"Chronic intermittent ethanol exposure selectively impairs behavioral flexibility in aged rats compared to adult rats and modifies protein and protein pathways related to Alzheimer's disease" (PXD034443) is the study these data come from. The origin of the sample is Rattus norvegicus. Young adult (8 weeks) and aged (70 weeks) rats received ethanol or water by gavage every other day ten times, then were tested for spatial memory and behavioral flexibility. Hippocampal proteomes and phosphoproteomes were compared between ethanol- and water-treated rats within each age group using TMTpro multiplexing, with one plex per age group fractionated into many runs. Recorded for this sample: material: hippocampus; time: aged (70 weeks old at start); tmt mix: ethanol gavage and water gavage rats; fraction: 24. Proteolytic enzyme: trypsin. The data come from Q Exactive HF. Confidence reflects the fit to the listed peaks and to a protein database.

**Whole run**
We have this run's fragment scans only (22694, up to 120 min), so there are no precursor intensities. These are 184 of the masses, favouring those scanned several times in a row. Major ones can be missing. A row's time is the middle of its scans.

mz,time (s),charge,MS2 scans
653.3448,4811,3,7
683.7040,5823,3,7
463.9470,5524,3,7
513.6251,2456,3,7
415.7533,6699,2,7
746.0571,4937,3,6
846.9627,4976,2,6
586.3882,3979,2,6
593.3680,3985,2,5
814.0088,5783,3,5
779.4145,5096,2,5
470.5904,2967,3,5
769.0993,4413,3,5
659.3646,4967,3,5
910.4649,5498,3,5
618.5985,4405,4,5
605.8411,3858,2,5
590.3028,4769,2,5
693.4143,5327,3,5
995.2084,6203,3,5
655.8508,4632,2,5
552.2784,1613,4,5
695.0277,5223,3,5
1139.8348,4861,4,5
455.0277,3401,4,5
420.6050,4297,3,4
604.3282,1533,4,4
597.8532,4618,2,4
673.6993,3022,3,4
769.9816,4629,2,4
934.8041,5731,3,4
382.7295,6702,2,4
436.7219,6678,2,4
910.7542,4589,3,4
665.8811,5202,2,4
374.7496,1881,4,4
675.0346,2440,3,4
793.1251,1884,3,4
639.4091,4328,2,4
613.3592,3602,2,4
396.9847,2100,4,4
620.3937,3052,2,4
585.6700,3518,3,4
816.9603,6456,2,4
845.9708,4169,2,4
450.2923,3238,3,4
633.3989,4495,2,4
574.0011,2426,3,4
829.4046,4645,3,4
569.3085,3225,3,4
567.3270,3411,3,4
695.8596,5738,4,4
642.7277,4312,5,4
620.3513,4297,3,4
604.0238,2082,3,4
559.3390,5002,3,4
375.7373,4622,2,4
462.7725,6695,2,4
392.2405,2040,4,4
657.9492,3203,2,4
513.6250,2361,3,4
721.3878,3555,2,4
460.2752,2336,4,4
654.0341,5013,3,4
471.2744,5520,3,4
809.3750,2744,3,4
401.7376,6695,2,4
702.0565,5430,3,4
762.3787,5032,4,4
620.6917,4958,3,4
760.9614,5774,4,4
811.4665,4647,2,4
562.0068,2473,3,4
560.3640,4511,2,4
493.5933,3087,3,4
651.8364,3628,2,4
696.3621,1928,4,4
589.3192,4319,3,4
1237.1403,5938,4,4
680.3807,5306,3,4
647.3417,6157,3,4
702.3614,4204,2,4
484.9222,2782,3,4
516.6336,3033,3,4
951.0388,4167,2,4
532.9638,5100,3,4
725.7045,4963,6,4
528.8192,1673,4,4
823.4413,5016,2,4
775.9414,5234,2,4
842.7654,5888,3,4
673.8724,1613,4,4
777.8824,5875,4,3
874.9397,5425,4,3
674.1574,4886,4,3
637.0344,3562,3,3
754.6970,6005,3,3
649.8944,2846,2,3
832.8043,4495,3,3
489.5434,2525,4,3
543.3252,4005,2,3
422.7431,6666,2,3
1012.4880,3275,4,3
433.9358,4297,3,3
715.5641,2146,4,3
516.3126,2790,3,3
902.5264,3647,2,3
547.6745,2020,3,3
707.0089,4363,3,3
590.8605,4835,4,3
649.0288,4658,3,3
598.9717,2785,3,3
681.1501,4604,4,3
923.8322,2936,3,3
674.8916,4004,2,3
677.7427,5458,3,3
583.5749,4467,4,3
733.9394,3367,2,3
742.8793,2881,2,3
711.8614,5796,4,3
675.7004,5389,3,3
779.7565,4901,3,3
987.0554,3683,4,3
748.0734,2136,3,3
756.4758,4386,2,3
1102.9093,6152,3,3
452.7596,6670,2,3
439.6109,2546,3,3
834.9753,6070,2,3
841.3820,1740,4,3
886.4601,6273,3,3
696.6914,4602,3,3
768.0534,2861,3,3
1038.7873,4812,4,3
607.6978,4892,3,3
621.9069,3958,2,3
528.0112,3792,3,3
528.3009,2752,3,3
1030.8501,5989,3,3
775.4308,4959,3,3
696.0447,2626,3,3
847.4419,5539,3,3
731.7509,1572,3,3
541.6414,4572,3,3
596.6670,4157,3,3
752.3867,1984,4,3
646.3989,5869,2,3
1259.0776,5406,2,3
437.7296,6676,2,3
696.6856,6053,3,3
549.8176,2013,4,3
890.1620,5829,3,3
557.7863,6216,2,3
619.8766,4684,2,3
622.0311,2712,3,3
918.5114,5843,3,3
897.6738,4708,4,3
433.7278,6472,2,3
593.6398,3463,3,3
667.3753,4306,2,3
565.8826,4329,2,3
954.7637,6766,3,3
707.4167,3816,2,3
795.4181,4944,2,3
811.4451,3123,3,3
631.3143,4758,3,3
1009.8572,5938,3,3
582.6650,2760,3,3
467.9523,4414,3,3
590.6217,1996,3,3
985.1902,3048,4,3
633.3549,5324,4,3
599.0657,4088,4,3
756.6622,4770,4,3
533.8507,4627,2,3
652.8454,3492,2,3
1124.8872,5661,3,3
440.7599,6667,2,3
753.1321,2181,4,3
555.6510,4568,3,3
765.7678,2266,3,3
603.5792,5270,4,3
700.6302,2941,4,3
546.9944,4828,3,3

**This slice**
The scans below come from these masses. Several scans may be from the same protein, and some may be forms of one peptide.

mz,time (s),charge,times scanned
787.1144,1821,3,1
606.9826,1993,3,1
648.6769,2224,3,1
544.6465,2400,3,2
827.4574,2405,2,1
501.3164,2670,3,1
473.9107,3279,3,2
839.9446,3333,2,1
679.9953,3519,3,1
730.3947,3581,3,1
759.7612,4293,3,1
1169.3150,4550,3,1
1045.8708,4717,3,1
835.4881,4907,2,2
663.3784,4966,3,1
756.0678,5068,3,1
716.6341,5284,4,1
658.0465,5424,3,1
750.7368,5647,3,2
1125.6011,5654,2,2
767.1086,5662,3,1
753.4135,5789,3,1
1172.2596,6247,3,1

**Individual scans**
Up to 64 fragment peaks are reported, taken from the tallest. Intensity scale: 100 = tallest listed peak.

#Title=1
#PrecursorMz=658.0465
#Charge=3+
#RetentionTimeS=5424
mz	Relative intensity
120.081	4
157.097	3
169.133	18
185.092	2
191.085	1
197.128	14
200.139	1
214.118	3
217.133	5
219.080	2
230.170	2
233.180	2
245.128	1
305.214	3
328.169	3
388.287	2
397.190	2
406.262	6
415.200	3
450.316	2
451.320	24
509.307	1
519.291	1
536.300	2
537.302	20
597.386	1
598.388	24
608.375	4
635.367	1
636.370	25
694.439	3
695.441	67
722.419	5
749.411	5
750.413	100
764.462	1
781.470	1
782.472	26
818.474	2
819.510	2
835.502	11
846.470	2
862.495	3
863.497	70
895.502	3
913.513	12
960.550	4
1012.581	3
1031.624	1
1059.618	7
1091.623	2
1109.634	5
What each peak is: [(451.320, "y1+ +K(tmtpro)"), (598.388, "y2+ +F"), (695.441, "y3+ +P"), (782.472, "y4+ +S"), (913.513, "y5+ +M"), (1012.581, "y6+ +V"), (1109.634, "y7+ +P"), (406.262, "b1+ +(tmtpro)-T"), (537.302, "b2+ +M"), (636.370, "b3+ +V"), (750.413, "b4+ +N"), (863.497, "b5+ +L"), (960.550, "b6+ +P"), (1059.618, "b7+ +V"), (764.462, "y4-H2O+"), (895.502, "y5-H2O+"), (1091.623, "y7-H2O+"), (519.291, "b2-H2O+"), (846.470, "b5-NH3+"), (509.307, "a2+"), (608.375, "a3+"), (722.419, "a4+"), (835.502, "a5+"), (1031.624, "a7+"), (157.097, "int SP-CO"), (169.133, "int PV-CO"), (185.092, "int SP"), (191.085, "int MS-CO"), (197.128, "int PV"), (214.118, "int VN"), (217.133, "int PF-CO"), (219.080, "int MS"), (245.128, "int PF"), (328.169, "int PVM"), (415.200, "int PVMS"), (120.081, "imm(F)"), (305.214, "tag ion")]
Leading candidate: (tmtpro)-TMVNLPVMSPFK(tmtpro) [99%]
Protein: Inositol-trisphosphate 3-kinase A (Itpka, P17105)

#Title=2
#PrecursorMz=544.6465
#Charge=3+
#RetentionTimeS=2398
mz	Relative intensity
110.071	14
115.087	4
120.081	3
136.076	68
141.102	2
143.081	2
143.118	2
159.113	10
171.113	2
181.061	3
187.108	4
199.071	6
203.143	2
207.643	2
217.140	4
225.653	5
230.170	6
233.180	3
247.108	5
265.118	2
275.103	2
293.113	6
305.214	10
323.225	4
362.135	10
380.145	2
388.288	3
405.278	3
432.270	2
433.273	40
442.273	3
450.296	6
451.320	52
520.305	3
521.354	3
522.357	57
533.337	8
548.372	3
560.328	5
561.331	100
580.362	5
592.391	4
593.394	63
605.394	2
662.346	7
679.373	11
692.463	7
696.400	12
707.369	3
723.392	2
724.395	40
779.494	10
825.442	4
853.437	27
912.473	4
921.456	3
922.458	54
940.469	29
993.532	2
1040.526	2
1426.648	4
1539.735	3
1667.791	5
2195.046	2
What each peak is: [(451.320, "y1+ +K(tmtpro)"), (522.357, "y2+ +A"), (593.394, "y3+ +A"), (692.463, "y4+ +V"), (779.494, "y5+ +S"), (433.273, "b1+ +(tmtpro)-Q"), (561.331, "b2+ +Q"), (724.395, "b3+ +Y"), (853.437, "b4+ +E"), (940.469, "b5+ +S"), (707.369, "b3-NH3+"), (922.458, "b5-H2O+"), (405.278, "a1+"), (533.337, "a2+"), (696.400, "a3+"), (825.442, "a4+"), (912.473, "a5+"), (115.087, "int AA-CO"), (143.081, "int AA"), (143.118, "int VA-CO"), (159.113, "int SV-CO"), (171.113, "int VA"), (187.108, "int SV"), (265.118, "int YE-CO"), (275.103, "int YE-H2O"), (293.113, "int YE"), (362.135, "int YES-H2O"), (380.145, "int YES"), (136.076, "imm(Y)"), (305.214, "tag ion")]
Leading candidate: (tmtpro)-QQYESVAAK(tmtpro) [99%]
Protein: Vimentin (Vim, P31000)

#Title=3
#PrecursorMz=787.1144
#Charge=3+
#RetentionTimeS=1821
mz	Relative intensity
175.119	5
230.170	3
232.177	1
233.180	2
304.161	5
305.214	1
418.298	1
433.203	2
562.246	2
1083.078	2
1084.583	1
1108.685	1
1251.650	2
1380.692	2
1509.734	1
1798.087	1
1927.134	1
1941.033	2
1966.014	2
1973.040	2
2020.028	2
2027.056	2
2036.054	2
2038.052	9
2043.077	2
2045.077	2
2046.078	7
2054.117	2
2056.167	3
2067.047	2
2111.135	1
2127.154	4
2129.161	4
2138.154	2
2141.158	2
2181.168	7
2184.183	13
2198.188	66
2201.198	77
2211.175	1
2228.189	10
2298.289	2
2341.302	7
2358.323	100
What each peak is: [(175.119, "y1+ +R"), (304.161, "y2+ +E"), (433.203, "y3+ +E"), (562.246, "y4+ +E"), (1251.650, "y7+ +QK(tmtpro)E"), (1380.692, "y8+ +E"), (1509.734, "y9+ +E"), (418.298, "b1+ +(tmtpro)-L"), (1108.685, "b4+ +K(tmtpro)EE"), (1798.087, "b7+ +QK(tmtpro)E"), (1927.134, "b8+ +E"), (2056.167, "b9+ +E"), (305.214, "tag ion")]
Leading candidate: (tmtpro)-LK(tmtpro)EEQK(tmtpro)EEEER [90%]
Protein: DDRGK domain-containing protein 1 (Ddrgk1, D3ZAS9)

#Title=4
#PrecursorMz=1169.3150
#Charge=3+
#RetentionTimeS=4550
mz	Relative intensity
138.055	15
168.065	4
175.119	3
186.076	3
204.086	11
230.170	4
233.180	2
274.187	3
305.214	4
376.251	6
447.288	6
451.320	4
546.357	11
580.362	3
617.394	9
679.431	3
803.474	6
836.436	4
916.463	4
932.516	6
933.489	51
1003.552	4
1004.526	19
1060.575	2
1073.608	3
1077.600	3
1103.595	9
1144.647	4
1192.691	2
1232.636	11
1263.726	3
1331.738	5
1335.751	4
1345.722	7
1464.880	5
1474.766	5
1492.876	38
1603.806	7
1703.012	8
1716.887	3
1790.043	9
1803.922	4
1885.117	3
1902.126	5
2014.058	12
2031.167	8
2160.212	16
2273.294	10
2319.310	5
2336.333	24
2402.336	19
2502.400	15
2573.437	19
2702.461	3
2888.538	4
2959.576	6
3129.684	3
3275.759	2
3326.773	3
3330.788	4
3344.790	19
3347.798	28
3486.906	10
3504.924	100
What each peak is: [(175.119, "y1+ +R"), (274.187, "y2+ +V"), (836.436, "y7+"), (933.489, "y8+ +P"), (1004.526, "y9+ +A"), (1103.595, "y10+ +V"), (1232.636, "y11+ +E"), (1345.722, "y12+ +I"), (1474.766, "y13+ +E"), (1603.806, "y14+ +E"), (1716.887, "y15+ +I"), (1803.922, "y16+ +S"), (2014.058, "y18+ +PL"), (376.251, "b1+ +(tmtpro)-A"), (447.288, "b2+ +A"), (546.357, "b3+ +V"), (617.394, "b4+ +A"), (803.474, "b5+ +W"), (932.516, "b6+ +E"), (1003.552, "b7+ +A"), (1060.575, "b8+ +G"), (1492.876, "b9+ +K(tmtpro)"), (1703.012, "b11+ +PL"), (1790.043, "b12+ +S"), (2502.400, "b18+"), (2573.437, "b19+ +A"), (1335.751, "b20++ +P"), (916.463, "y8-NH3+"), (1885.117, "b13-H2O+"), (1464.880, "a9+"), (305.214, "tag ion")]
Leading candidate: (tmtpro)-AAVAWEAGK(tmtpro)PLSIEEIEVAPPQAHEVR [99%]
Protein: Alcohol dehydrogenase class-3 (Adh5, P12711)

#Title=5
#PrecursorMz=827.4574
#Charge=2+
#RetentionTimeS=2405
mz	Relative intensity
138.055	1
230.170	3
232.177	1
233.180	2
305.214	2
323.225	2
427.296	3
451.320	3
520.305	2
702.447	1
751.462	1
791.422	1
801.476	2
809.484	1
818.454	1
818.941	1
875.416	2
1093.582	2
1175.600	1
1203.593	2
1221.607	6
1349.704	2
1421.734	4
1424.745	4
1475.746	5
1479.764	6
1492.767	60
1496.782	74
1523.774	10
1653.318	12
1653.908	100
What each peak is: [(451.320, "y1+ +K(tmtpro)"), (1093.582, "y7+"), (875.416, "b4+"), (1203.593, "b8+"), (1175.600, "a8+"), (818.454, "precursor-H2O++"), (818.941, "precursor-NH3++"), (1653.908, "precursor+"), (305.214, "tag ion")]
Leading candidate: (tmtpro)-QQYESVAAK(tmtpro) plus a sodium ion in place of a proton (+21.982 Da), site not determined [40%]
Protein: Vimentin (Vim, P31000), if the peptide is right

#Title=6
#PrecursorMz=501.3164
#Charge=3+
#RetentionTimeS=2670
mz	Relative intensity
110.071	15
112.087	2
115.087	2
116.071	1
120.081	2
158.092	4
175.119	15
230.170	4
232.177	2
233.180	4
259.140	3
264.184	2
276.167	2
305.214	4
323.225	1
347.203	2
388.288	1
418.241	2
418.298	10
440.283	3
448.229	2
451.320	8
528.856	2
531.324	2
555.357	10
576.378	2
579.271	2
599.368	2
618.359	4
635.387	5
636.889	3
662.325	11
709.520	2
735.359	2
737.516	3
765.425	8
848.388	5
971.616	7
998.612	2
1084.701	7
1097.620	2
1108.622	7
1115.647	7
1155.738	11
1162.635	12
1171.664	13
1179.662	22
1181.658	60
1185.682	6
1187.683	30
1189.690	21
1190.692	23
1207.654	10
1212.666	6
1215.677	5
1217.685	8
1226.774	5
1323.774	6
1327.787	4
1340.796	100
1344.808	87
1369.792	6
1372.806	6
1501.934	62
What each peak is: [(175.119, "y1+ +R"), (276.167, "y2+ +T"), (347.203, "y3+ +A"), (418.241, "y4+ +A"), (531.324, "y5+ +L"), (618.359, "y6+ +S"), (765.425, "y7+ +F"), (737.516, "b1+ +(tmtpro)-K(tmtpro)"), (971.616, "b3+ +FS"), (1084.701, "b4+ +L"), (1155.738, "b5+ +A"), (1226.774, "b6+ +A"), (158.092, "y1-NH3+"), (259.140, "y2-NH3+"), (709.520, "a1+"), (1501.934, "precursor+"), (112.087, "imm(R-NH3)"), (120.081, "imm(F)"), (305.214, "tag ion")]
Leading candidate: (tmtpro)-K(tmtpro)FSLAATR [90%]
Protein: Tropomodulin-2 (Tmod2, P70566)

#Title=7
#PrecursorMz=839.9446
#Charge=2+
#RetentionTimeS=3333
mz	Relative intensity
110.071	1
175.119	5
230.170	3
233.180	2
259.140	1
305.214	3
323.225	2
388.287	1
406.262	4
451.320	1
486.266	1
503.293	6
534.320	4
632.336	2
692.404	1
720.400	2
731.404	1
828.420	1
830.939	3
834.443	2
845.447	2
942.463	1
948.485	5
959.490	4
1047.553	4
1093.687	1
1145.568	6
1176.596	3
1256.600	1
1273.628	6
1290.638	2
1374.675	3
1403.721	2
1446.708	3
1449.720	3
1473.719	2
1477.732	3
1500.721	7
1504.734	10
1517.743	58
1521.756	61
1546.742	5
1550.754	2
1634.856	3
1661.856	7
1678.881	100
What each peak is: [(175.119, "y1+ +R"), (503.293, "y4+ +NLT"), (632.336, "y5+ +E"), (731.404, "y6+ +V"), (845.447, "y7+ +N"), (959.490, "y8+ +N"), (1145.568, "y9+ +W"), (1273.628, "y10+ +Q"), (406.262, "b1+ +(tmtpro)-T"), (534.320, "b2+ +Q"), (720.400, "b3+ +W"), (834.443, "b4+ +N"), (948.485, "b5+ +N"), (1047.553, "b6+ +V"), (1176.596, "b7+ +E"), (1290.638, "b8+ +N"), (1403.721, "b9+ +L"), (259.140, "y2-NH3+"), (486.266, "y4-NH3+"), (828.420, "y7-NH3+"), (942.463, "y8-NH3+"), (1256.600, "y10-NH3+"), (692.404, "a3+"), (830.939, "precursor-H2O++"), (1678.881, "precursor+"), (305.214, "tag ion")]
Leading candidate: (tmtpro)-TQWNNVENLTR [99%]
Protein: Nectin-3 (Nectin3, A6IQW8)

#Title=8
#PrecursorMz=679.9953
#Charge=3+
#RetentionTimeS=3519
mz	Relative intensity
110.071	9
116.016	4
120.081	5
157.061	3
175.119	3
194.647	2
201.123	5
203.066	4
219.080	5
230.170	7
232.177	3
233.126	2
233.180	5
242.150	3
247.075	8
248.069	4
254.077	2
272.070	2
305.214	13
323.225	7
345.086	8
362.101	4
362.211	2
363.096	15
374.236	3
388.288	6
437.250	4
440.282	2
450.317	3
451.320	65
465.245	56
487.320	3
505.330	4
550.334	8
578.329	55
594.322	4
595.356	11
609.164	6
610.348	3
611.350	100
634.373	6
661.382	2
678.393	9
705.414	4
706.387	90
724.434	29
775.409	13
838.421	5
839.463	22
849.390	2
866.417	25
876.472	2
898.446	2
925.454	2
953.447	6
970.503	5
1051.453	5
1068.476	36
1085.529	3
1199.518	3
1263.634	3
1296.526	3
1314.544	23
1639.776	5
What each peak is: [(451.320, "y1+ +K(tmtpro)"), (611.350, "y2+ +C(cam)"), (724.434, "y3+ +L"), (839.463, "y4+ +D"), (970.503, "y5+ +M"), (1085.529, "y6+ +D"), (465.245, "b1+ +(tmtpro)-C(cam)"), (578.329, "b2+ +L"), (706.387, "b3+ +Q"), (866.417, "b4+ +C(cam)"), (953.447, "b5+ +S"), (1068.476, "b6+ +D"), (1199.518, "b7+ +M"), (1314.544, "b8+ +D"), (594.322, "y2-NH3+"), (849.390, "b4-NH3+"), (1051.453, "b6-NH3+"), (1296.526, "b8-H2O+"), (437.250, "a1+"), (550.334, "a2+"), (678.393, "a3+"), (838.421, "a4+"), (925.454, "a5+"), (203.066, "int SD"), (219.080, "int DM-CO"), (242.150, "int LQ"), (247.075, "int DM"), (248.069, "int C(cam)S"), (345.086, "int C(cam)SD-H2O"), (362.101, "int DMD"), (363.096, "int C(cam)SD"), (305.214, "tag ion")]
Leading candidate: (tmtpro)-C(cam)LQC(cam)SDMDLC(cam)K(tmtpro) [99%]
Protein: Zinc finger ZZ-type and EF-hand domain containing 1 (Zzef1, D3ZG78)

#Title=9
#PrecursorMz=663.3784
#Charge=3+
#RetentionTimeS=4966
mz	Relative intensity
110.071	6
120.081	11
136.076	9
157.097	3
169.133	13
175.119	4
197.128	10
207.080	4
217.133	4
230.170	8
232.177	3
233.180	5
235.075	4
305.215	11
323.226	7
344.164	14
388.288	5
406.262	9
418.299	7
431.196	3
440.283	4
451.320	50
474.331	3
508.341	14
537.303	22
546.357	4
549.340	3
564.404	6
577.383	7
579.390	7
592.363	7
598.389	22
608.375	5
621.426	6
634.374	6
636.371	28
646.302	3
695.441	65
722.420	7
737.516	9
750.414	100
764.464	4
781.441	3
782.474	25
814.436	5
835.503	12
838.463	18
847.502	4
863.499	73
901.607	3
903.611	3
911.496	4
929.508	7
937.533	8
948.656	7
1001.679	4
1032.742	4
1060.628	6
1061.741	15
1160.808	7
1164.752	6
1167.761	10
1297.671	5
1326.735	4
Against scan 1, the neutral mass is about 16.00 Da heavier. Shared peaks include that scan's b2+, b3+, b4+, b5+, y1+, y2+, y3+ and y4+. Moved by the same mass: scan 1's y5+ to 929.508.
What each peak is: [(451.320, "y1+ +K(tmtpro)"), (598.389, "y2+ +F"), (695.441, "y3+ +P"), (782.474, "y4+ +S"), (929.508, "y5+ +M(ox)"), (406.262, "b1+ +(tmtpro)-T"), (537.303, "b2+ +M"), (636.371, "b3+ +V"), (750.414, "b4+ +N"), (863.499, "b5+ +L"), (764.464, "y4-H2O+"), (911.496, "y5-H2O+"), (1326.735, "b10-CH4SO+"), (608.375, "a3+"), (722.420, "a4+"), (835.503, "a5+"), (169.133, "int PV-CO"), (197.128, "int PV"), (207.080, "int M(ox)S-CO"), (235.075, "int M(ox)S"), (344.164, "int PVM(ox)"), (431.196, "int PVM(ox)S"), (120.081, "imm(F)"), (305.215, "tag ion")]
Leading candidate: (tmtpro)-TMVNLPVM(ox)SPFK(tmtpro) [99%]
Protein: Inositol-trisphosphate 3-kinase A (Itpka, P17105)

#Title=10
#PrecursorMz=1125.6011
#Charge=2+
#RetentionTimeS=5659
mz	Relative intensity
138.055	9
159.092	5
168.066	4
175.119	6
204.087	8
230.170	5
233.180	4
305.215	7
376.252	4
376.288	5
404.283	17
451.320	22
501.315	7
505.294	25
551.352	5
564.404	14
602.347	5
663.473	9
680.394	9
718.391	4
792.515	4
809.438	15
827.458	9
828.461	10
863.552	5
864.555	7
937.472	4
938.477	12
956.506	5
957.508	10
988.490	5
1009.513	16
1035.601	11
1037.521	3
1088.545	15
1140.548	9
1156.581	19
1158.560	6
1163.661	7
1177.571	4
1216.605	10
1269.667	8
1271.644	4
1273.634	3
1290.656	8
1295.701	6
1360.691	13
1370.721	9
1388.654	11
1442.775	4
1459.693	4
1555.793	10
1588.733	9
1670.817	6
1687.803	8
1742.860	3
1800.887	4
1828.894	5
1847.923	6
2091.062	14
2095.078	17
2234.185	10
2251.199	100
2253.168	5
What each peak is: [(451.320, "y1+ +K(tmtpro)"), (564.404, "y2+ +L"), (663.473, "y3+ +V"), (792.515, "y4+ +E"), (863.552, "y5+ +A"), (1035.601, "y7+ +GD"), (1163.661, "y8+ +Q"), (404.283, "b1+ +(tmtpro)-V"), (551.352, "b2+ +F"), (680.394, "b3+ +E"), (809.438, "b4+ +E"), (956.506, "b5+ +F"), (376.288, "a1+"), (305.215, "tag ion")]
Leading candidate: (tmtpro)-VFEEFMQGDAEVLK(tmtpro) [99%]
Protein: Inositol-trisphosphate 3-kinase A (Itpka, P17105)
Apparently also in the isolation window: (tmtpro)-AEPPQC(cam)TSLAWSADGQTLFAGYTDNLVR, charge 3, m/z 1124.89; its peaks: y1+ 175.119, y4+ 501.315, b2+ 505.294, b3+ 602.347, b5+ 827.458, y8+ 937.472

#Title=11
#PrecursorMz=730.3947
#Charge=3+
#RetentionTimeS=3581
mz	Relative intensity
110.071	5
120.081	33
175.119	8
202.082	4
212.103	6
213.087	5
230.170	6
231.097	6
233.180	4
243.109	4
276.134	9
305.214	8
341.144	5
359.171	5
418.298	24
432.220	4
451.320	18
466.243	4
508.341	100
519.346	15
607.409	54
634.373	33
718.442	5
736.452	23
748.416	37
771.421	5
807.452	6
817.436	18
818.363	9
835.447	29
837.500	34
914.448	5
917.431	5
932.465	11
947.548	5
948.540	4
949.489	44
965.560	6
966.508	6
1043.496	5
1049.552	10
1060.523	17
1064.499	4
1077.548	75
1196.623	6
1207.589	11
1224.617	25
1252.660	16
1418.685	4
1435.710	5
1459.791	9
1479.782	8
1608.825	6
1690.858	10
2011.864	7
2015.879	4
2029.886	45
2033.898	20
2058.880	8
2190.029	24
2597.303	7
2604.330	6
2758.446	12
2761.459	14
What each peak is: [(451.320, "y1+ +K(tmtpro)"), (508.341, "y2+ +G"), (607.409, "y3+ +V"), (736.452, "y4+ +E"), (837.500, "y5+ +T"), (965.560, "y6+ +Q"), (418.298, "b1+ +(tmtpro)-L"), (519.346, "b2+ +T"), (634.373, "b3+ +D"), (748.416, "b4+ +N"), (835.447, "b5+ +S"), (949.489, "b6+ +N"), (1077.548, "b7+ +Q"), (1224.617, "b8+ +F"), (718.442, "y4-H2O+"), (947.548, "y6-H2O+"), (948.540, "y6-NH3+"), (817.436, "b5-H2O+"), (932.465, "b6-NH3+"), (1060.523, "b7-NH3+"), (1207.589, "b8-NH3+"), (1435.710, "b10-H2O+"), (807.452, "a5+"), (1049.552, "a7+"), (1196.623, "a8+"), (202.082, "int NS"), (213.087, "int TE-H2O"), (231.097, "int TE"), (243.109, "int NQ"), (276.134, "int QF"), (120.081, "imm(F)"), (305.214, "tag ion")]
Leading candidate: (tmtpro)-LTDNSNQFQTEVGK(tmtpro) [99%]
Protein: Integrin beta (Itgb2, A0A9K3Y824)

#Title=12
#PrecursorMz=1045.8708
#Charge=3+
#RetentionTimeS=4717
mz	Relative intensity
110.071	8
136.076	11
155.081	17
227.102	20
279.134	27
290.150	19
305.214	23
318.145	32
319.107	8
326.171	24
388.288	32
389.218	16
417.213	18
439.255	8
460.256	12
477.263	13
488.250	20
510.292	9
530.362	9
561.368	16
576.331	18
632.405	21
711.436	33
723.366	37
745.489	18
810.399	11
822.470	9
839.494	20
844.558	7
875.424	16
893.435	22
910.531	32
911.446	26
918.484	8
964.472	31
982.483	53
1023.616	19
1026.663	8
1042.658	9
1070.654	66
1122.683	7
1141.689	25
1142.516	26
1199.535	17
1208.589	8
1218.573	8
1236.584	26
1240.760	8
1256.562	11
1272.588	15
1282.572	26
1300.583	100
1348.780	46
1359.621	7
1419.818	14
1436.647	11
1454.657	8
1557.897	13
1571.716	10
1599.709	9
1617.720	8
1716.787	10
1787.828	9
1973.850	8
What each peak is: [(279.134, "y2+ +PY"), (711.436, "y3+ +K(tmtpro)"), (839.494, "y4+ +Q"), (910.531, "y5+ +A"), (1023.616, "y6+ +L"), (1122.683, "y7+ +V"), (1348.780, "y9+ +PE"), (1419.818, "y10+ +A"), (477.263, "b2+ +(tmtpro)-GD"), (576.331, "b3+ +V"), (723.366, "b4+ +M(ox)"), (810.399, "b5+ +S"), (911.446, "b6+ +T"), (982.483, "b7+ +A"), (1142.516, "b8+ +C(cam)"), (1199.535, "b9+ +G"), (1300.583, "b10+ +T"), (1454.657, "b12+ +PG"), (1617.720, "b13+ +Y"), (1716.787, "b14+ +V"), (1787.828, "b15+ +A"), (822.470, "y4-NH3+"), (893.435, "b6-H2O+"), (918.484, "b7-CH4SO+"), (964.472, "b7-H2O+"), (1236.584, "b10-CH4SO+"), (1282.572, "b10-H2O+"), (1436.647, "b12-H2O+"), (1599.709, "b13-H2O+"), (1272.588, "a10+"), (155.081, "int PG"), (227.102, "int PE"), (318.145, "int PGY"), (319.107, "int C(cam)GT"), (326.171, "int PEV"), (417.213, "int PGYV"), (439.255, "int PEVL"), (488.250, "int PGYVA"), (510.292, "int PEVLA"), (530.362, "int K(tmtpro)P"), (561.368, "int QK(tmtpro)"), (632.405, "int AQK(tmtpro)"), (745.489, "int LAQK(tmtpro)"), (136.076, "imm(Y)"), (305.214, "tag ion")]
Leading candidate: (tmtpro)-GDVM(ox)STAC(cam)GTPGYVAPEVLAQK(tmtpro)PY [99%]
Protein: calcium/calmodulin-dependent protein kinase (Camk1d, A6JLY7)

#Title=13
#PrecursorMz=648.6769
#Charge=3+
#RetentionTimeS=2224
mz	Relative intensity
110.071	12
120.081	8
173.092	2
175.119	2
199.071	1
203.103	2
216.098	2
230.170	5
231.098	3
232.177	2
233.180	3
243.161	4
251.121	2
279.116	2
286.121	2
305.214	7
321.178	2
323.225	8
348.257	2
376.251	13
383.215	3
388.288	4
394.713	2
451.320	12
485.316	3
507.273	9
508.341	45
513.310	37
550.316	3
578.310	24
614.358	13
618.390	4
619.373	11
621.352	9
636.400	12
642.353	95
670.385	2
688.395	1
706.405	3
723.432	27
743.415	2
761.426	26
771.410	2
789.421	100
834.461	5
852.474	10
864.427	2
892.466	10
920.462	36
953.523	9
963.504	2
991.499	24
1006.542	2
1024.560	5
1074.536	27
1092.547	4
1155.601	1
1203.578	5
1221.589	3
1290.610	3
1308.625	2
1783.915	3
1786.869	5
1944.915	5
What each peak is: [(451.320, "y1+ +K(tmtpro)"), (508.341, "y2+ +G"), (636.400, "y3+ +Q"), (723.432, "y4+ +S"), (852.474, "y5+ +E"), (953.523, "y6+ +T"), (1024.560, "y7+ +A"), (1155.601, "y8+ +M"), (376.251, "b1+ +(tmtpro)-A"), (513.310, "b2+ +H"), (642.353, "b3+ +E"), (789.421, "b4+ +F"), (920.462, "b5+ +M"), (991.499, "b6+ +A"), (1092.547, "b7+ +T"), (1221.589, "b8+ +E"), (1308.625, "b9+ +S"), (618.390, "y3-H2O+"), (619.373, "y3-NH3+"), (706.405, "y4-NH3+"), (834.461, "y5-H2O+"), (1006.542, "y7-H2O+"), (771.410, "b4-H2O+"), (1074.536, "b7-H2O+"), (1203.578, "b8-H2O+"), (1290.610, "b9-H2O+"), (348.257, "a1+"), (485.316, "a2+"), (614.358, "a3+"), (761.426, "a4+"), (892.466, "a5+"), (963.504, "a6+"), (173.092, "int AT"), (203.103, "int TE-CO"), (216.098, "int SQ"), (231.098, "int TE"), (251.121, "int FM-CO"), (279.116, "int FM"), (110.071, "imm(H)"), (120.081, "imm(F)"), (305.214, "tag ion")]
Leading candidate: (tmtpro)-AHEFMATESQGK(tmtpro) [99%]
Protein: La ribonucleoprotein domain family, member 6 (Predicted) (Larp6, A6J549)

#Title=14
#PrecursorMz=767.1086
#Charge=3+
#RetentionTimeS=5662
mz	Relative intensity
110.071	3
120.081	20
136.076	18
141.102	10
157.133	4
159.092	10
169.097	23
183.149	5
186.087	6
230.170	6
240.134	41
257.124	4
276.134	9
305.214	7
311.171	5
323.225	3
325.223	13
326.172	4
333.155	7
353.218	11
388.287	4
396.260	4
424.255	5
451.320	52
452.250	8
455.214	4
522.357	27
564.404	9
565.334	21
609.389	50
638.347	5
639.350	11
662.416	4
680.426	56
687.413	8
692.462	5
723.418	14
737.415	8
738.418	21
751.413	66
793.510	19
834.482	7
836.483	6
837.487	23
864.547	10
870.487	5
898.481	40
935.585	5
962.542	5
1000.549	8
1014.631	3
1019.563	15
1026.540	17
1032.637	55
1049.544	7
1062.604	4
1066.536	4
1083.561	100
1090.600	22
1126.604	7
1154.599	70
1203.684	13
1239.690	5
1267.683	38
What each peak is: [(451.320, "y1+ +K(tmtpro)"), (522.357, "y2+ +A"), (609.389, "y3+ +S"), (680.426, "y4+ +A"), (793.510, "y5+ +I"), (864.547, "y6+ +A"), (935.585, "y7+ +A"), (1032.637, "y8+ +P"), (452.250, "b1+ +(tmtpro)-M(ox)"), (565.334, "b2+ +L"), (751.413, "b3+ +W"), (898.481, "b4+ +F"), (1026.540, "b5+ +Q"), (1083.561, "b6+ +G"), (1154.599, "b7+ +A"), (1267.683, "b8+ +I"), (662.416, "y4-H2O+"), (1014.631, "y8-H2O+"), (687.413, "b3-CH4SO+"), (834.482, "b4-CH4SO+"), (962.542, "b5-CH4SO+"), (1019.563, "b6-CH4SO+"), (1066.536, "b6-NH3+"), (1090.600, "b7-CH4SO+"), (1203.684, "b8-CH4SO+"), (424.255, "a1+"), (723.418, "a3+"), (870.487, "a4+"), (1126.604, "a7+"), (1239.690, "a8+"), (141.102, "int PA-CO"), (169.097, "int PA"), (186.087, "int QG"), (240.134, "int PAA"), (257.124, "int QGA"), (276.134, "int FQ"), (333.155, "int FQG"), (353.218, "int AIPA"), (120.081, "imm(F)"), (159.092, "imm(W)"), (305.214, "tag ion")]
Leading candidate: (tmtpro)-M(ox)LWFQGAIPAAIASAK(tmtpro) [99%]
Protein: UBX domain-containing protein 4 (Ubxn4, Q5HZY0)

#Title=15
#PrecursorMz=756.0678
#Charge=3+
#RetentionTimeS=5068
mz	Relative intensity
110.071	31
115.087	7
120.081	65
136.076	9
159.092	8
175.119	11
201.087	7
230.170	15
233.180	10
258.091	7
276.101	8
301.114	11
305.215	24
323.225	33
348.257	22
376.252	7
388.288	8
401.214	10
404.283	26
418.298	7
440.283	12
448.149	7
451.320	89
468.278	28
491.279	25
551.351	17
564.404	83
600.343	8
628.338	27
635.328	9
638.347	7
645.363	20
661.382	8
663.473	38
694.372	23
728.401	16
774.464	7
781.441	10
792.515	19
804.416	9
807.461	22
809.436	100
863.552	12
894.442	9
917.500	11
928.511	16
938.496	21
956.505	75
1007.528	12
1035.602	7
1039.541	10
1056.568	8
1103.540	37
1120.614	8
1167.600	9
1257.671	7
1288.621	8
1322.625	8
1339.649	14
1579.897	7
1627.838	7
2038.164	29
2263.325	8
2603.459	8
Compared with scan 10, this peptide measures about 15.99 Da heavier. The peaks in common include that scan's b4+, b5+, y1+, y2+, y3+, y4+, y5+ and y7+.
What each peak is: [(451.320, "y1+ +K(tmtpro)"), (564.404, "y2+ +L"), (663.473, "y3+ +V"), (792.515, "y4+ +E"), (863.552, "y5+ +A"), (1035.602, "y7+ +GD"), (404.283, "b1+ +(tmtpro)-V"), (551.351, "b2+ +F"), (809.436, "b4+ +EE"), (956.505, "b5+ +F"), (1103.540, "b6+ +M(ox)"), (1288.621, "b8+ +QG"), (938.496, "b5-H2O+"), (1039.541, "b6-CH4SO+"), (1167.600, "b7-CH4SO+"), (1339.649, "b9-CH4SO+"), (781.441, "a4+"), (928.511, "a5+"), (201.087, "int AE"), (276.101, "int M(ox)Q"), (301.114, "int QGD"), (448.149, "int M(ox)QGD"), (120.081, "imm(F)"), (305.215, "tag ion")]
Leading candidate: (tmtpro)-VFEEFM(ox)QGDAEVLK(tmtpro) [99%]
Protein: Inositol-trisphosphate 3-kinase A (Itpka, P17105)

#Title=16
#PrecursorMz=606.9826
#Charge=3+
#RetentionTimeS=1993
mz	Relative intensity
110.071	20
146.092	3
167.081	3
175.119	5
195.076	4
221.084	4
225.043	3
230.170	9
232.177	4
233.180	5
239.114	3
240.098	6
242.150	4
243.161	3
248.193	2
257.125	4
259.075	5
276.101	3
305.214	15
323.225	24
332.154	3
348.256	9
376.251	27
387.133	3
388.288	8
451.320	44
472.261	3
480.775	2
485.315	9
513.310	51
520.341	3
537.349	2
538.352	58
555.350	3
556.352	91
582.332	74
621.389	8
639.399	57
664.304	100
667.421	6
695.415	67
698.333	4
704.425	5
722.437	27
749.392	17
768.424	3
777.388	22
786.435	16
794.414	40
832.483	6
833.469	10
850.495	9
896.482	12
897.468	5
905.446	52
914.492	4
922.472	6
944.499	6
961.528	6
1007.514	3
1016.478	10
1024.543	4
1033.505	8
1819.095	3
What each peak is: [(451.320, "y1+ +K(tmtpro)"), (538.352, "y2+ +S"), (639.399, "y3+ +T"), (786.435, "y4+ +M(ox)"), (914.492, "y5+ +Q"), (376.251, "b1+ +(tmtpro)-A"), (513.310, "b2+ +H"), (664.304, "b3+ +C(triox)"), (777.388, "b4+ +I"), (905.446, "b5+ +Q"), (1033.505, "b6+ +Q"), (520.341, "y2-H2O+"), (621.389, "y3-H2O+"), (722.437, "y4-CH4SO+"), (768.424, "y4-H2O+"), (850.495, "y5-CH4SO+"), (896.482, "y5-H2O+"), (897.468, "y5-NH3+"), (1024.543, "y6-H2O+"), (1016.478, "b6-NH3+"), (348.256, "a1+"), (485.315, "a2+"), (749.392, "a4+"), (242.150, "int IQ"), (257.125, "int QQ"), (276.101, "int QM(ox)"), (110.071, "imm(H)"), (305.214, "tag ion")]
Leading candidate: (tmtpro)-AHC(triox)IQQM(ox)TSK(tmtpro) [90%]
Protein: Septin-5 (Septin5, Q9JJM9)

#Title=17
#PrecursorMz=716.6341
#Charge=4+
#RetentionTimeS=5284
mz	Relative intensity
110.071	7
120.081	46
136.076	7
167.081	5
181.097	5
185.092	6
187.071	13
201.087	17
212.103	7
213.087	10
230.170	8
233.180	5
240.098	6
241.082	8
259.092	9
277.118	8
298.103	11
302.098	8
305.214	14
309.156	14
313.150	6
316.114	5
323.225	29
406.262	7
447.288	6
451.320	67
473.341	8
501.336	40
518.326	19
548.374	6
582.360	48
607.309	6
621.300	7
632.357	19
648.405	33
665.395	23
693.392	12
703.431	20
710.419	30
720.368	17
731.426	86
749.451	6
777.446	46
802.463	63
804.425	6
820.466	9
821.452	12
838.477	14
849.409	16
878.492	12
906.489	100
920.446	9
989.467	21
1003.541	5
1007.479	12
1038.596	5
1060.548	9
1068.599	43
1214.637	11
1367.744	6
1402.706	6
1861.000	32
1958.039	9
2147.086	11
What each peak is: [(451.320, "y1+ +K(tmtpro)"), (582.360, "y2+ +M"), (710.419, "y3+ +Q"), (838.477, "y4+ +Q"), (1038.596, "y6+ +SL"), (1958.039, "y15+"), (501.336, "b2+ +(tmtpro)-PV"), (648.405, "b3+ +F"), (777.446, "b4+ +E"), (906.489, "b5+ +E"), (1003.541, "b6+ +P"), (1214.637, "b8+ +PN"), (693.392, "y3-NH3+"), (820.466, "y4-H2O+"), (821.452, "y4-NH3+"), (473.341, "a2+"), (749.451, "a4+"), (878.492, "a5+"), (201.087, "int EA"), (212.103, "int PN"), (241.082, "int EE-H2O"), (259.092, "int EE"), (277.118, "int FE"), (309.156, "int PPN"), (313.150, "int NPT"), (621.300, "int PPNPTN"), (120.081, "imm(F)"), (305.214, "tag ion")]
Leading candidate: (tmtpro)-PVFEEPPNPTNVEASLQQMK(tmtpro) [99%]
Protein: Tropomodulin-2 (Tmod2, P70566)

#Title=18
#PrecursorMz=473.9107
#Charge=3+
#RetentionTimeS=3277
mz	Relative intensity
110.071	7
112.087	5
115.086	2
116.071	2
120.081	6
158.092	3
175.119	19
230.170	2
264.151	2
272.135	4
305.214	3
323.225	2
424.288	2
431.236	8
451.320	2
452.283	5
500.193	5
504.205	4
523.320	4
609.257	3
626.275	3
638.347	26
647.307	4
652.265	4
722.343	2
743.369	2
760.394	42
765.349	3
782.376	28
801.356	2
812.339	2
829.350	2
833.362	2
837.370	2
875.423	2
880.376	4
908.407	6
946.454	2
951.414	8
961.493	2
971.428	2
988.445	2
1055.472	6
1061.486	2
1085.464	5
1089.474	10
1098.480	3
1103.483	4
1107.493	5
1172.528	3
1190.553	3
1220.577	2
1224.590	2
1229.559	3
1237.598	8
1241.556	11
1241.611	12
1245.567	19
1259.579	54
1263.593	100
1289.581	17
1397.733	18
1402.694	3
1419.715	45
What each peak is: [(175.119, "y1+ +R"), (431.236, "y4+ +AAN"), (647.307, "y6+ +SE"), (760.394, "y7+ +L"), (452.283, "b1+ +(tmtpro)-F"), (523.320, "b2+ +A"), (158.092, "y1-NH3+"), (272.135, "y2-NH3+"), (743.369, "y7-NH3+"), (880.376, "y8-NH3+"), (951.414, "y9-NH3+"), (424.288, "a1+"), (1419.715, "precursor+"), (112.087, "imm(R-NH3)"), (120.081, "imm(F)"), (305.214, "tag ion")]
Leading candidate: (tmtpro)-FADLSEAANR with a sodium ion in place of a proton (+21.982 Da) (unlocalised) [90%]
Protein: Vimentin (Vim, P31000)

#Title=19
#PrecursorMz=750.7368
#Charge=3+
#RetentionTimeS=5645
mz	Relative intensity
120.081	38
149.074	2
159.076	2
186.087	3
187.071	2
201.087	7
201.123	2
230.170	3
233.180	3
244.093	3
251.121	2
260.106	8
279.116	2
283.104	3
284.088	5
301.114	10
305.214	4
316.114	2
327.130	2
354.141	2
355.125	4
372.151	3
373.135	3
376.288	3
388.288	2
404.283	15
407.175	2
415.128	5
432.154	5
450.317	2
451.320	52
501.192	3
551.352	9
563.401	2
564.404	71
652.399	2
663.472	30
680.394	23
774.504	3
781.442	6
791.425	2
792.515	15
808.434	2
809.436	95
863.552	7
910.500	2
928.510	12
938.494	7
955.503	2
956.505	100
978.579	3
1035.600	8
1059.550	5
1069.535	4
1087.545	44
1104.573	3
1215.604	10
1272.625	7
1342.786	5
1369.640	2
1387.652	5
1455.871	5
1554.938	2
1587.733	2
The same neutral mass as scan 10, in a different charge state and at about the same time. Shared peaks include scan 10's b4+, b5+, y1+, y2+, y3+, y4+, y5+ and y7+.
What each peak is: [(451.320, "y1+ +K(tmtpro)"), (564.404, "y2+ +L"), (663.472, "y3+ +V"), (792.515, "y4+ +E"), (863.552, "y5+ +A"), (978.579, "y6+ +D"), (1035.600, "y7+ +G"), (404.283, "b1+ +(tmtpro)-V"), (551.352, "b2+ +F"), (680.394, "b3+ +E"), (809.436, "b4+ +E"), (956.505, "b5+ +F"), (1087.545, "b6+ +M"), (1215.604, "b7+ +Q"), (1272.625, "b8+ +G"), (1387.652, "b9+ +D"), (1587.733, "b11+ +AE"), (774.504, "y4-H2O+"), (791.425, "b4-H2O+"), (938.494, "b5-H2O+"), (1069.535, "b6-H2O+"), (1369.640, "b9-H2O+"), (376.288, "a1+"), (652.399, "a3+"), (781.442, "a4+"), (928.510, "a5+"), (1059.550, "a6+"), (159.076, "int DA-CO"), (186.087, "int QG"), (187.071, "int DA"), (201.087, "int AE"), (244.093, "int GDA"), (251.121, "int FM-CO"), (260.106, "int MQ"), (279.116, "int FM"), (301.114, "int QGD"), (316.114, "int DAE"), (372.151, "int QGDA"), (373.135, "int GDAE"), (407.175, "int FMQ"), (432.154, "int MQGD"), (120.081, "imm(F)"), (305.214, "tag ion")]
Leading candidate: (tmtpro)-VFEEFMQGDAEVLK(tmtpro) [99%]
Protein: Inositol-trisphosphate 3-kinase A (Itpka, P17105)

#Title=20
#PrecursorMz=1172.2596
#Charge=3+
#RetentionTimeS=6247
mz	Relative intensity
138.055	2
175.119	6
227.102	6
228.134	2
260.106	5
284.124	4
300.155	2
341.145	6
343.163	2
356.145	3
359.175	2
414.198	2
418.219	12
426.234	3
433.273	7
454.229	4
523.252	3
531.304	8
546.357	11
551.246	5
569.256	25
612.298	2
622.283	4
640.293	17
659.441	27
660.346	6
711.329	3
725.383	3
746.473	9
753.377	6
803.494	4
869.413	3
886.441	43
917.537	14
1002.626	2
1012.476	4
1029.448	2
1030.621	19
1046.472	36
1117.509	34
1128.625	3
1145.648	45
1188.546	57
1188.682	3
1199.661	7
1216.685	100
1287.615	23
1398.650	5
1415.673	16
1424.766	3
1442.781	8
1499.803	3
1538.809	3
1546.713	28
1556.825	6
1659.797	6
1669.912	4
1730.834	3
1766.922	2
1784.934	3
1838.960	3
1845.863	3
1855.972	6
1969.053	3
What each peak is: [(175.119, "y1+ +R"), (418.219, "y3+ +GW"), (531.304, "y4+ +I"), (660.346, "y5+ +E"), (886.441, "y7+ +PE"), (1046.472, "y8+ +C(cam)"), (1117.509, "y9+ +A"), (1188.546, "y10+ +A"), (1287.615, "y11+ +V"), (1415.673, "y12+ +Q"), (1546.713, "y13+ +M"), (1659.797, "y14+ +I"), (1730.834, "y15+ +A"), (1845.863, "y16+ +D"), (433.273, "b1+ +(tmtpro)-Q"), (546.357, "b2+ +L"), (659.441, "b3+ +I"), (746.473, "b4+ +S"), (803.494, "b5+ +G"), (917.537, "b6+ +N"), (1030.621, "b7+ +L"), (1145.648, "b8+ +D"), (1216.685, "b9+ +A"), (1442.781, "b11+ +PE"), (1499.803, "b12+ +G"), (1556.825, "b13+ +G"), (1669.912, "b14+ +L"), (1784.934, "b15+ +D"), (1855.972, "b16+ +A"), (1969.053, "b17+ +I"), (869.413, "y7-NH3+"), (1029.448, "y8-NH3+"), (1398.650, "y12-NH3+"), (1128.625, "b8-NH3+"), (1199.661, "b9-NH3+"), (1424.766, "b11-H2O+"), (1538.809, "b13-H2O+"), (1766.922, "b15-H2O+"), (1838.960, "b16-NH3+"), (1002.626, "a7+"), (227.102, "int PE"), (228.134, "int NL"), (260.106, "int MQ"), (284.124, "int DAP"), (300.155, "int LDA"), (341.145, "int PEGG"), (343.163, "int NLD"), (356.145, "int PEE"), (359.175, "int MQV"), (414.198, "int NLDA"), (454.229, "int PEGGL"), (569.256, "int PEGGLD")]
Leading candidate: (tmtpro)-QLISGNLDAPEGGLDAIMQVAAC(cam)PEEIGWR [99%]
Protein: Integrin beta (Itgb2, A0A9K3Y824)

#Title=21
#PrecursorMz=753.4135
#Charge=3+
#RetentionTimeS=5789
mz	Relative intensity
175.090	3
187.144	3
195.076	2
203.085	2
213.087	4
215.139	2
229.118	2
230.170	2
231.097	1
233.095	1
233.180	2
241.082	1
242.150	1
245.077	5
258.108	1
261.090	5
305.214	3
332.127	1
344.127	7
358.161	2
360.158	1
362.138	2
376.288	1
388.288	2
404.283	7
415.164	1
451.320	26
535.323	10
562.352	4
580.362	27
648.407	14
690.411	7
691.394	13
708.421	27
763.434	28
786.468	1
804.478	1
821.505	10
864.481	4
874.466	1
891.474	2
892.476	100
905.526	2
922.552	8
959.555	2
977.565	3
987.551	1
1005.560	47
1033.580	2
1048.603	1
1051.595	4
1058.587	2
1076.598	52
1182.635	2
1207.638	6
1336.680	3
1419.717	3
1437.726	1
What each peak is: [(451.320, "y1+ +K(tmtpro)"), (580.362, "y2+ +E"), (708.421, "y3+ +Q"), (821.505, "y4+ +L"), (922.552, "y5+ +T"), (1051.595, "y6+ +E"), (1182.635, "y7+ +M"), (404.283, "b1+ +(tmtpro)-V"), (535.323, "b2+ +M"), (648.407, "b3+ +L"), (763.434, "b4+ +D"), (892.476, "b5+ +E"), (1005.560, "b6+ +L"), (1076.598, "b7+ +A"), (1207.638, "b8+ +M"), (1336.680, "b9+ +E"), (1437.726, "b10+ +T"), (562.352, "y2-H2O+"), (690.411, "y3-H2O+"), (691.394, "y3-NH3+"), (804.478, "y4-NH3+"), (905.526, "y5-NH3+"), (1033.580, "y6-H2O+"), (874.466, "b5-H2O+"), (987.551, "b6-H2O+"), (1058.587, "b7-H2O+"), (1419.717, "b10-H2O+"), (376.288, "a1+"), (864.481, "a5+"), (977.565, "a6+"), (1048.603, "a7+"), (175.090, "int AM-CO"), (187.144, "int TL-CO"), (203.085, "int AM"), (213.087, "int ET-H2O"), (215.139, "int TL"), (229.118, "int LD"), (231.097, "int ET"), (233.095, "int ME-CO"), (242.150, "int LQ"), (245.077, "int DE"), (258.108, "int QE"), (261.090, "int ME"), (332.127, "int AME"), (344.127, "int MET-H2O"), (358.161, "int LDE"), (360.158, "int MLD"), (362.138, "int MET"), (305.214, "tag ion")]
Leading candidate: (tmtpro)-VMLDELAMETLQEK(tmtpro) [99%]
Protein: GRIP1-associated protein 1 (Gripap1, Q9JHZ4)

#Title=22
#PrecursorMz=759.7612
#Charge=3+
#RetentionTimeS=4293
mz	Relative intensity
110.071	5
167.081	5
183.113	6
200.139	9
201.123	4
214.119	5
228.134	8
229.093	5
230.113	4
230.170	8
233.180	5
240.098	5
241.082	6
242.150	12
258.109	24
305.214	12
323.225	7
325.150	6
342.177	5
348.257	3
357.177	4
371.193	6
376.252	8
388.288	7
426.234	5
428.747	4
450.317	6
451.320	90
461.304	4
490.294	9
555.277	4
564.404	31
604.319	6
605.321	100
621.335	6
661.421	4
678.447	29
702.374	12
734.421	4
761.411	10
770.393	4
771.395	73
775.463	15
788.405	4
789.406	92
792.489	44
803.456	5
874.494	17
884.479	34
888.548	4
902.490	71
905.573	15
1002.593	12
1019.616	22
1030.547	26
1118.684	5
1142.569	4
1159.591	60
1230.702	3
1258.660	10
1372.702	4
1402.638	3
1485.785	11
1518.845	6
What each peak is: [(451.320, "y1+ +K(tmtpro)"), (564.404, "y2+ +I"), (678.447, "y3+ +N"), (792.489, "y4+ +N"), (905.573, "y5+ +L"), (1019.616, "y6+ +N"), (1118.684, "y7+ +V"), (376.252, "b1+ +(tmtpro)-A"), (490.294, "b2+ +N"), (605.321, "b3+ +D"), (702.374, "b4+ +P"), (789.406, "b5+ +S"), (902.490, "b6+ +L"), (1030.547, "b7+ +Q"), (1159.591, "b8+ +E"), (1258.660, "b9+ +V"), (1372.702, "b10+ +N"), (1485.785, "b11+ +L"), (661.421, "y3-NH3+"), (775.463, "y4-NH3+"), (888.548, "y5-NH3+"), (1002.593, "y6-NH3+"), (1230.702, "y8-NH3+"), (771.395, "b5-H2O+"), (884.479, "b6-H2O+"), (1142.569, "b8-NH3+"), (348.257, "a1+"), (761.411, "a5+"), (874.494, "a6+"), (183.113, "int SL-H2O"), (200.139, "int NL-CO"), (201.123, "int SL"), (214.119, "int VN"), (228.134, "int NL"), (229.093, "int NN"), (230.113, "int QE-CO"), (240.098, "int QE-H2O"), (242.150, "int LQ"), (258.109, "int QE"), (342.177, "int NLN"), (357.177, "int QEV"), (371.193, "int LQE"), (426.234, "int PSLQ"), (555.277, "int PSLQE"), (305.214, "tag ion")]
Leading candidate: (tmtpro)-ANDPSLQEVNLNNIK(tmtpro) [99%]
Protein: Tropomodulin-2 (Tmod2, P70566)

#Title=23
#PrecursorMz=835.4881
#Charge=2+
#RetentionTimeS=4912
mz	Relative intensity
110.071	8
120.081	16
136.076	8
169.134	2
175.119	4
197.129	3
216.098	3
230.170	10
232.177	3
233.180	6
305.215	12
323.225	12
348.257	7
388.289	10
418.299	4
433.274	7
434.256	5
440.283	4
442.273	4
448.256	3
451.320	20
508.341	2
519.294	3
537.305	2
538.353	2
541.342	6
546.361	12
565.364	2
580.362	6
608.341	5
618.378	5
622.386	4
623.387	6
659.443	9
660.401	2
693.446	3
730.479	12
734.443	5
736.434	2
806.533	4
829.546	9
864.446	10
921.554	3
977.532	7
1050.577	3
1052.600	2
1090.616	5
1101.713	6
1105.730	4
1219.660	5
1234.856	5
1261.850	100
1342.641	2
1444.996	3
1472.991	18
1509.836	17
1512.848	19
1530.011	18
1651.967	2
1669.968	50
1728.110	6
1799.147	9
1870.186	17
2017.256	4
What each peak is: [(451.320, "y1+ +K(tmtpro)"), (580.362, "y2+ +E"), (693.446, "y3+ +I"), (806.533, "y4+ +L"), (921.554, "y5+ +D"), (1052.600, "y6+ +M"), (434.256, "b1+ +(tmtpro)-E"), (618.378, "b3+ +LA"), (864.446, "b5+ +MD"), (977.532, "b6+ +L"), (1090.616, "b7+ +I"), (1219.660, "b8+ +E"), (1669.968, "precursor+"), (305.215, "tag ion")]
Leading candidate: (tmtpro)-ELAMDLIEK(tmtpro) [90%]
Protein: Zinc finger ZZ-type and EF-hand domain containing 1 (Zzef1, D3ZG78)

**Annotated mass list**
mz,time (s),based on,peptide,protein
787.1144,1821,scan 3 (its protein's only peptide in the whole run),(tmtpro)-LK(tmtpro)EEQK(tmtpro)EEEER,Ddrgk1 (rests on one peptide)
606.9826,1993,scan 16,(tmtpro)-AHC(triox)IQQM(ox)TSK(tmtpro),Septin5
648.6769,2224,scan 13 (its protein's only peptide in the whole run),(tmtpro)-AHEFMATESQGK(tmtpro),Larp6 (rests on one peptide)
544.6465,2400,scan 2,(tmtpro)-QQYESVAAK(tmtpro),Vim
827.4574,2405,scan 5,"(tmtpro)-QQYESVAAK(tmtpro) plus a sodium ion in place of a proton (+21.982 Da), site not determined (only a guess)","Vim, if the peptide is right"
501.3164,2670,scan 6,(tmtpro)-K(tmtpro)FSLAATR,Tmod2
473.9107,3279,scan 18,(tmtpro)-FADLSEAANR + a sodium ion in place of a proton (+21.982 Da) (site open),Vim
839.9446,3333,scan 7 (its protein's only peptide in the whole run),(tmtpro)-TQWNNVENLTR,Nectin3 (rests on one peptide)
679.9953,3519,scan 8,(tmtpro)-C(cam)LQC(cam)SDMDLC(cam)K(tmtpro),Zzef1
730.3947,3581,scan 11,(tmtpro)-LTDNSNQFQTEVGK(tmtpro),Itgb2
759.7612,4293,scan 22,(tmtpro)-ANDPSLQEVNLNNIK(tmtpro),Tmod2
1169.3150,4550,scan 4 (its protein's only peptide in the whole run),(tmtpro)-AAVAWEAGK(tmtpro)PLSIEEIEVAPPQAHEVR,Adh5 (rests on one peptide)
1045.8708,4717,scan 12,(tmtpro)-GDVM(ox)STAC(cam)GTPGYVAPEVLAQK(tmtpro)PY,Camk1d
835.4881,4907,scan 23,(tmtpro)-ELAMDLIEK(tmtpro),Zzef1
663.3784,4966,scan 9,(tmtpro)-TMVNLPVM(ox)SPFK(tmtpro),Itpka
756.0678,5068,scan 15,(tmtpro)-VFEEFM(ox)QGDAEVLK(tmtpro),Itpka
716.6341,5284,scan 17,(tmtpro)-PVFEEPPNPTNVEASLQQMK(tmtpro),Tmod2
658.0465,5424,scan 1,(tmtpro)-TMVNLPVMSPFK(tmtpro),Itpka
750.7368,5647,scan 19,(tmtpro)-VFEEFMQGDAEVLK(tmtpro),Itpka
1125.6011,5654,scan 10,(tmtpro)-VFEEFMQGDAEVLK(tmtpro),Itpka
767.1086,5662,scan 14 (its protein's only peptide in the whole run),(tmtpro)-M(ox)LWFQGAIPAAIASAK(tmtpro),Ubxn4 (rests on one peptide)
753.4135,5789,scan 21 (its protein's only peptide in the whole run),(tmtpro)-VMLDELAMETLQEK(tmtpro),Gripap1 (rests on one peptide)
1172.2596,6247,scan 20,(tmtpro)-QLISGNLDAPEGGLDAIMQVAAC(cam)PEEIGWR,Itgb2

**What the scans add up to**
- Scans 1, 9, 10, 15 and 19: 2 peptides of Inositol-trisphosphate 3-kinase A (Itpka, P17105). These scans cover residues 170-181 and 356-369 of its 459 residues.
- Scans 2 and 18: 2 peptides of Vimentin (Vim, P31000). These scans cover residues 274-282 and 295-304 of its 466 residues. Scan 5 may belong here too.
- Scans 6, 17 and 22: 3 peptides of Tropomodulin-2 (Tmod2, P70566). These scans cover residues 174-208 and 230-237 of its 351 residues.
- Scans 8 and 23: 2 peptides of Zinc finger ZZ-type and EF-hand domain containing 1 (Zzef1, D3ZG78). These scans cover residues 988-996 and 1795-1805 of its 2965 residues.
- Scans 11 and 20: 2 peptides of Integrin beta (Itgb2, A0A9K3Y824). These scans cover residues 210-253 of its 768 residues.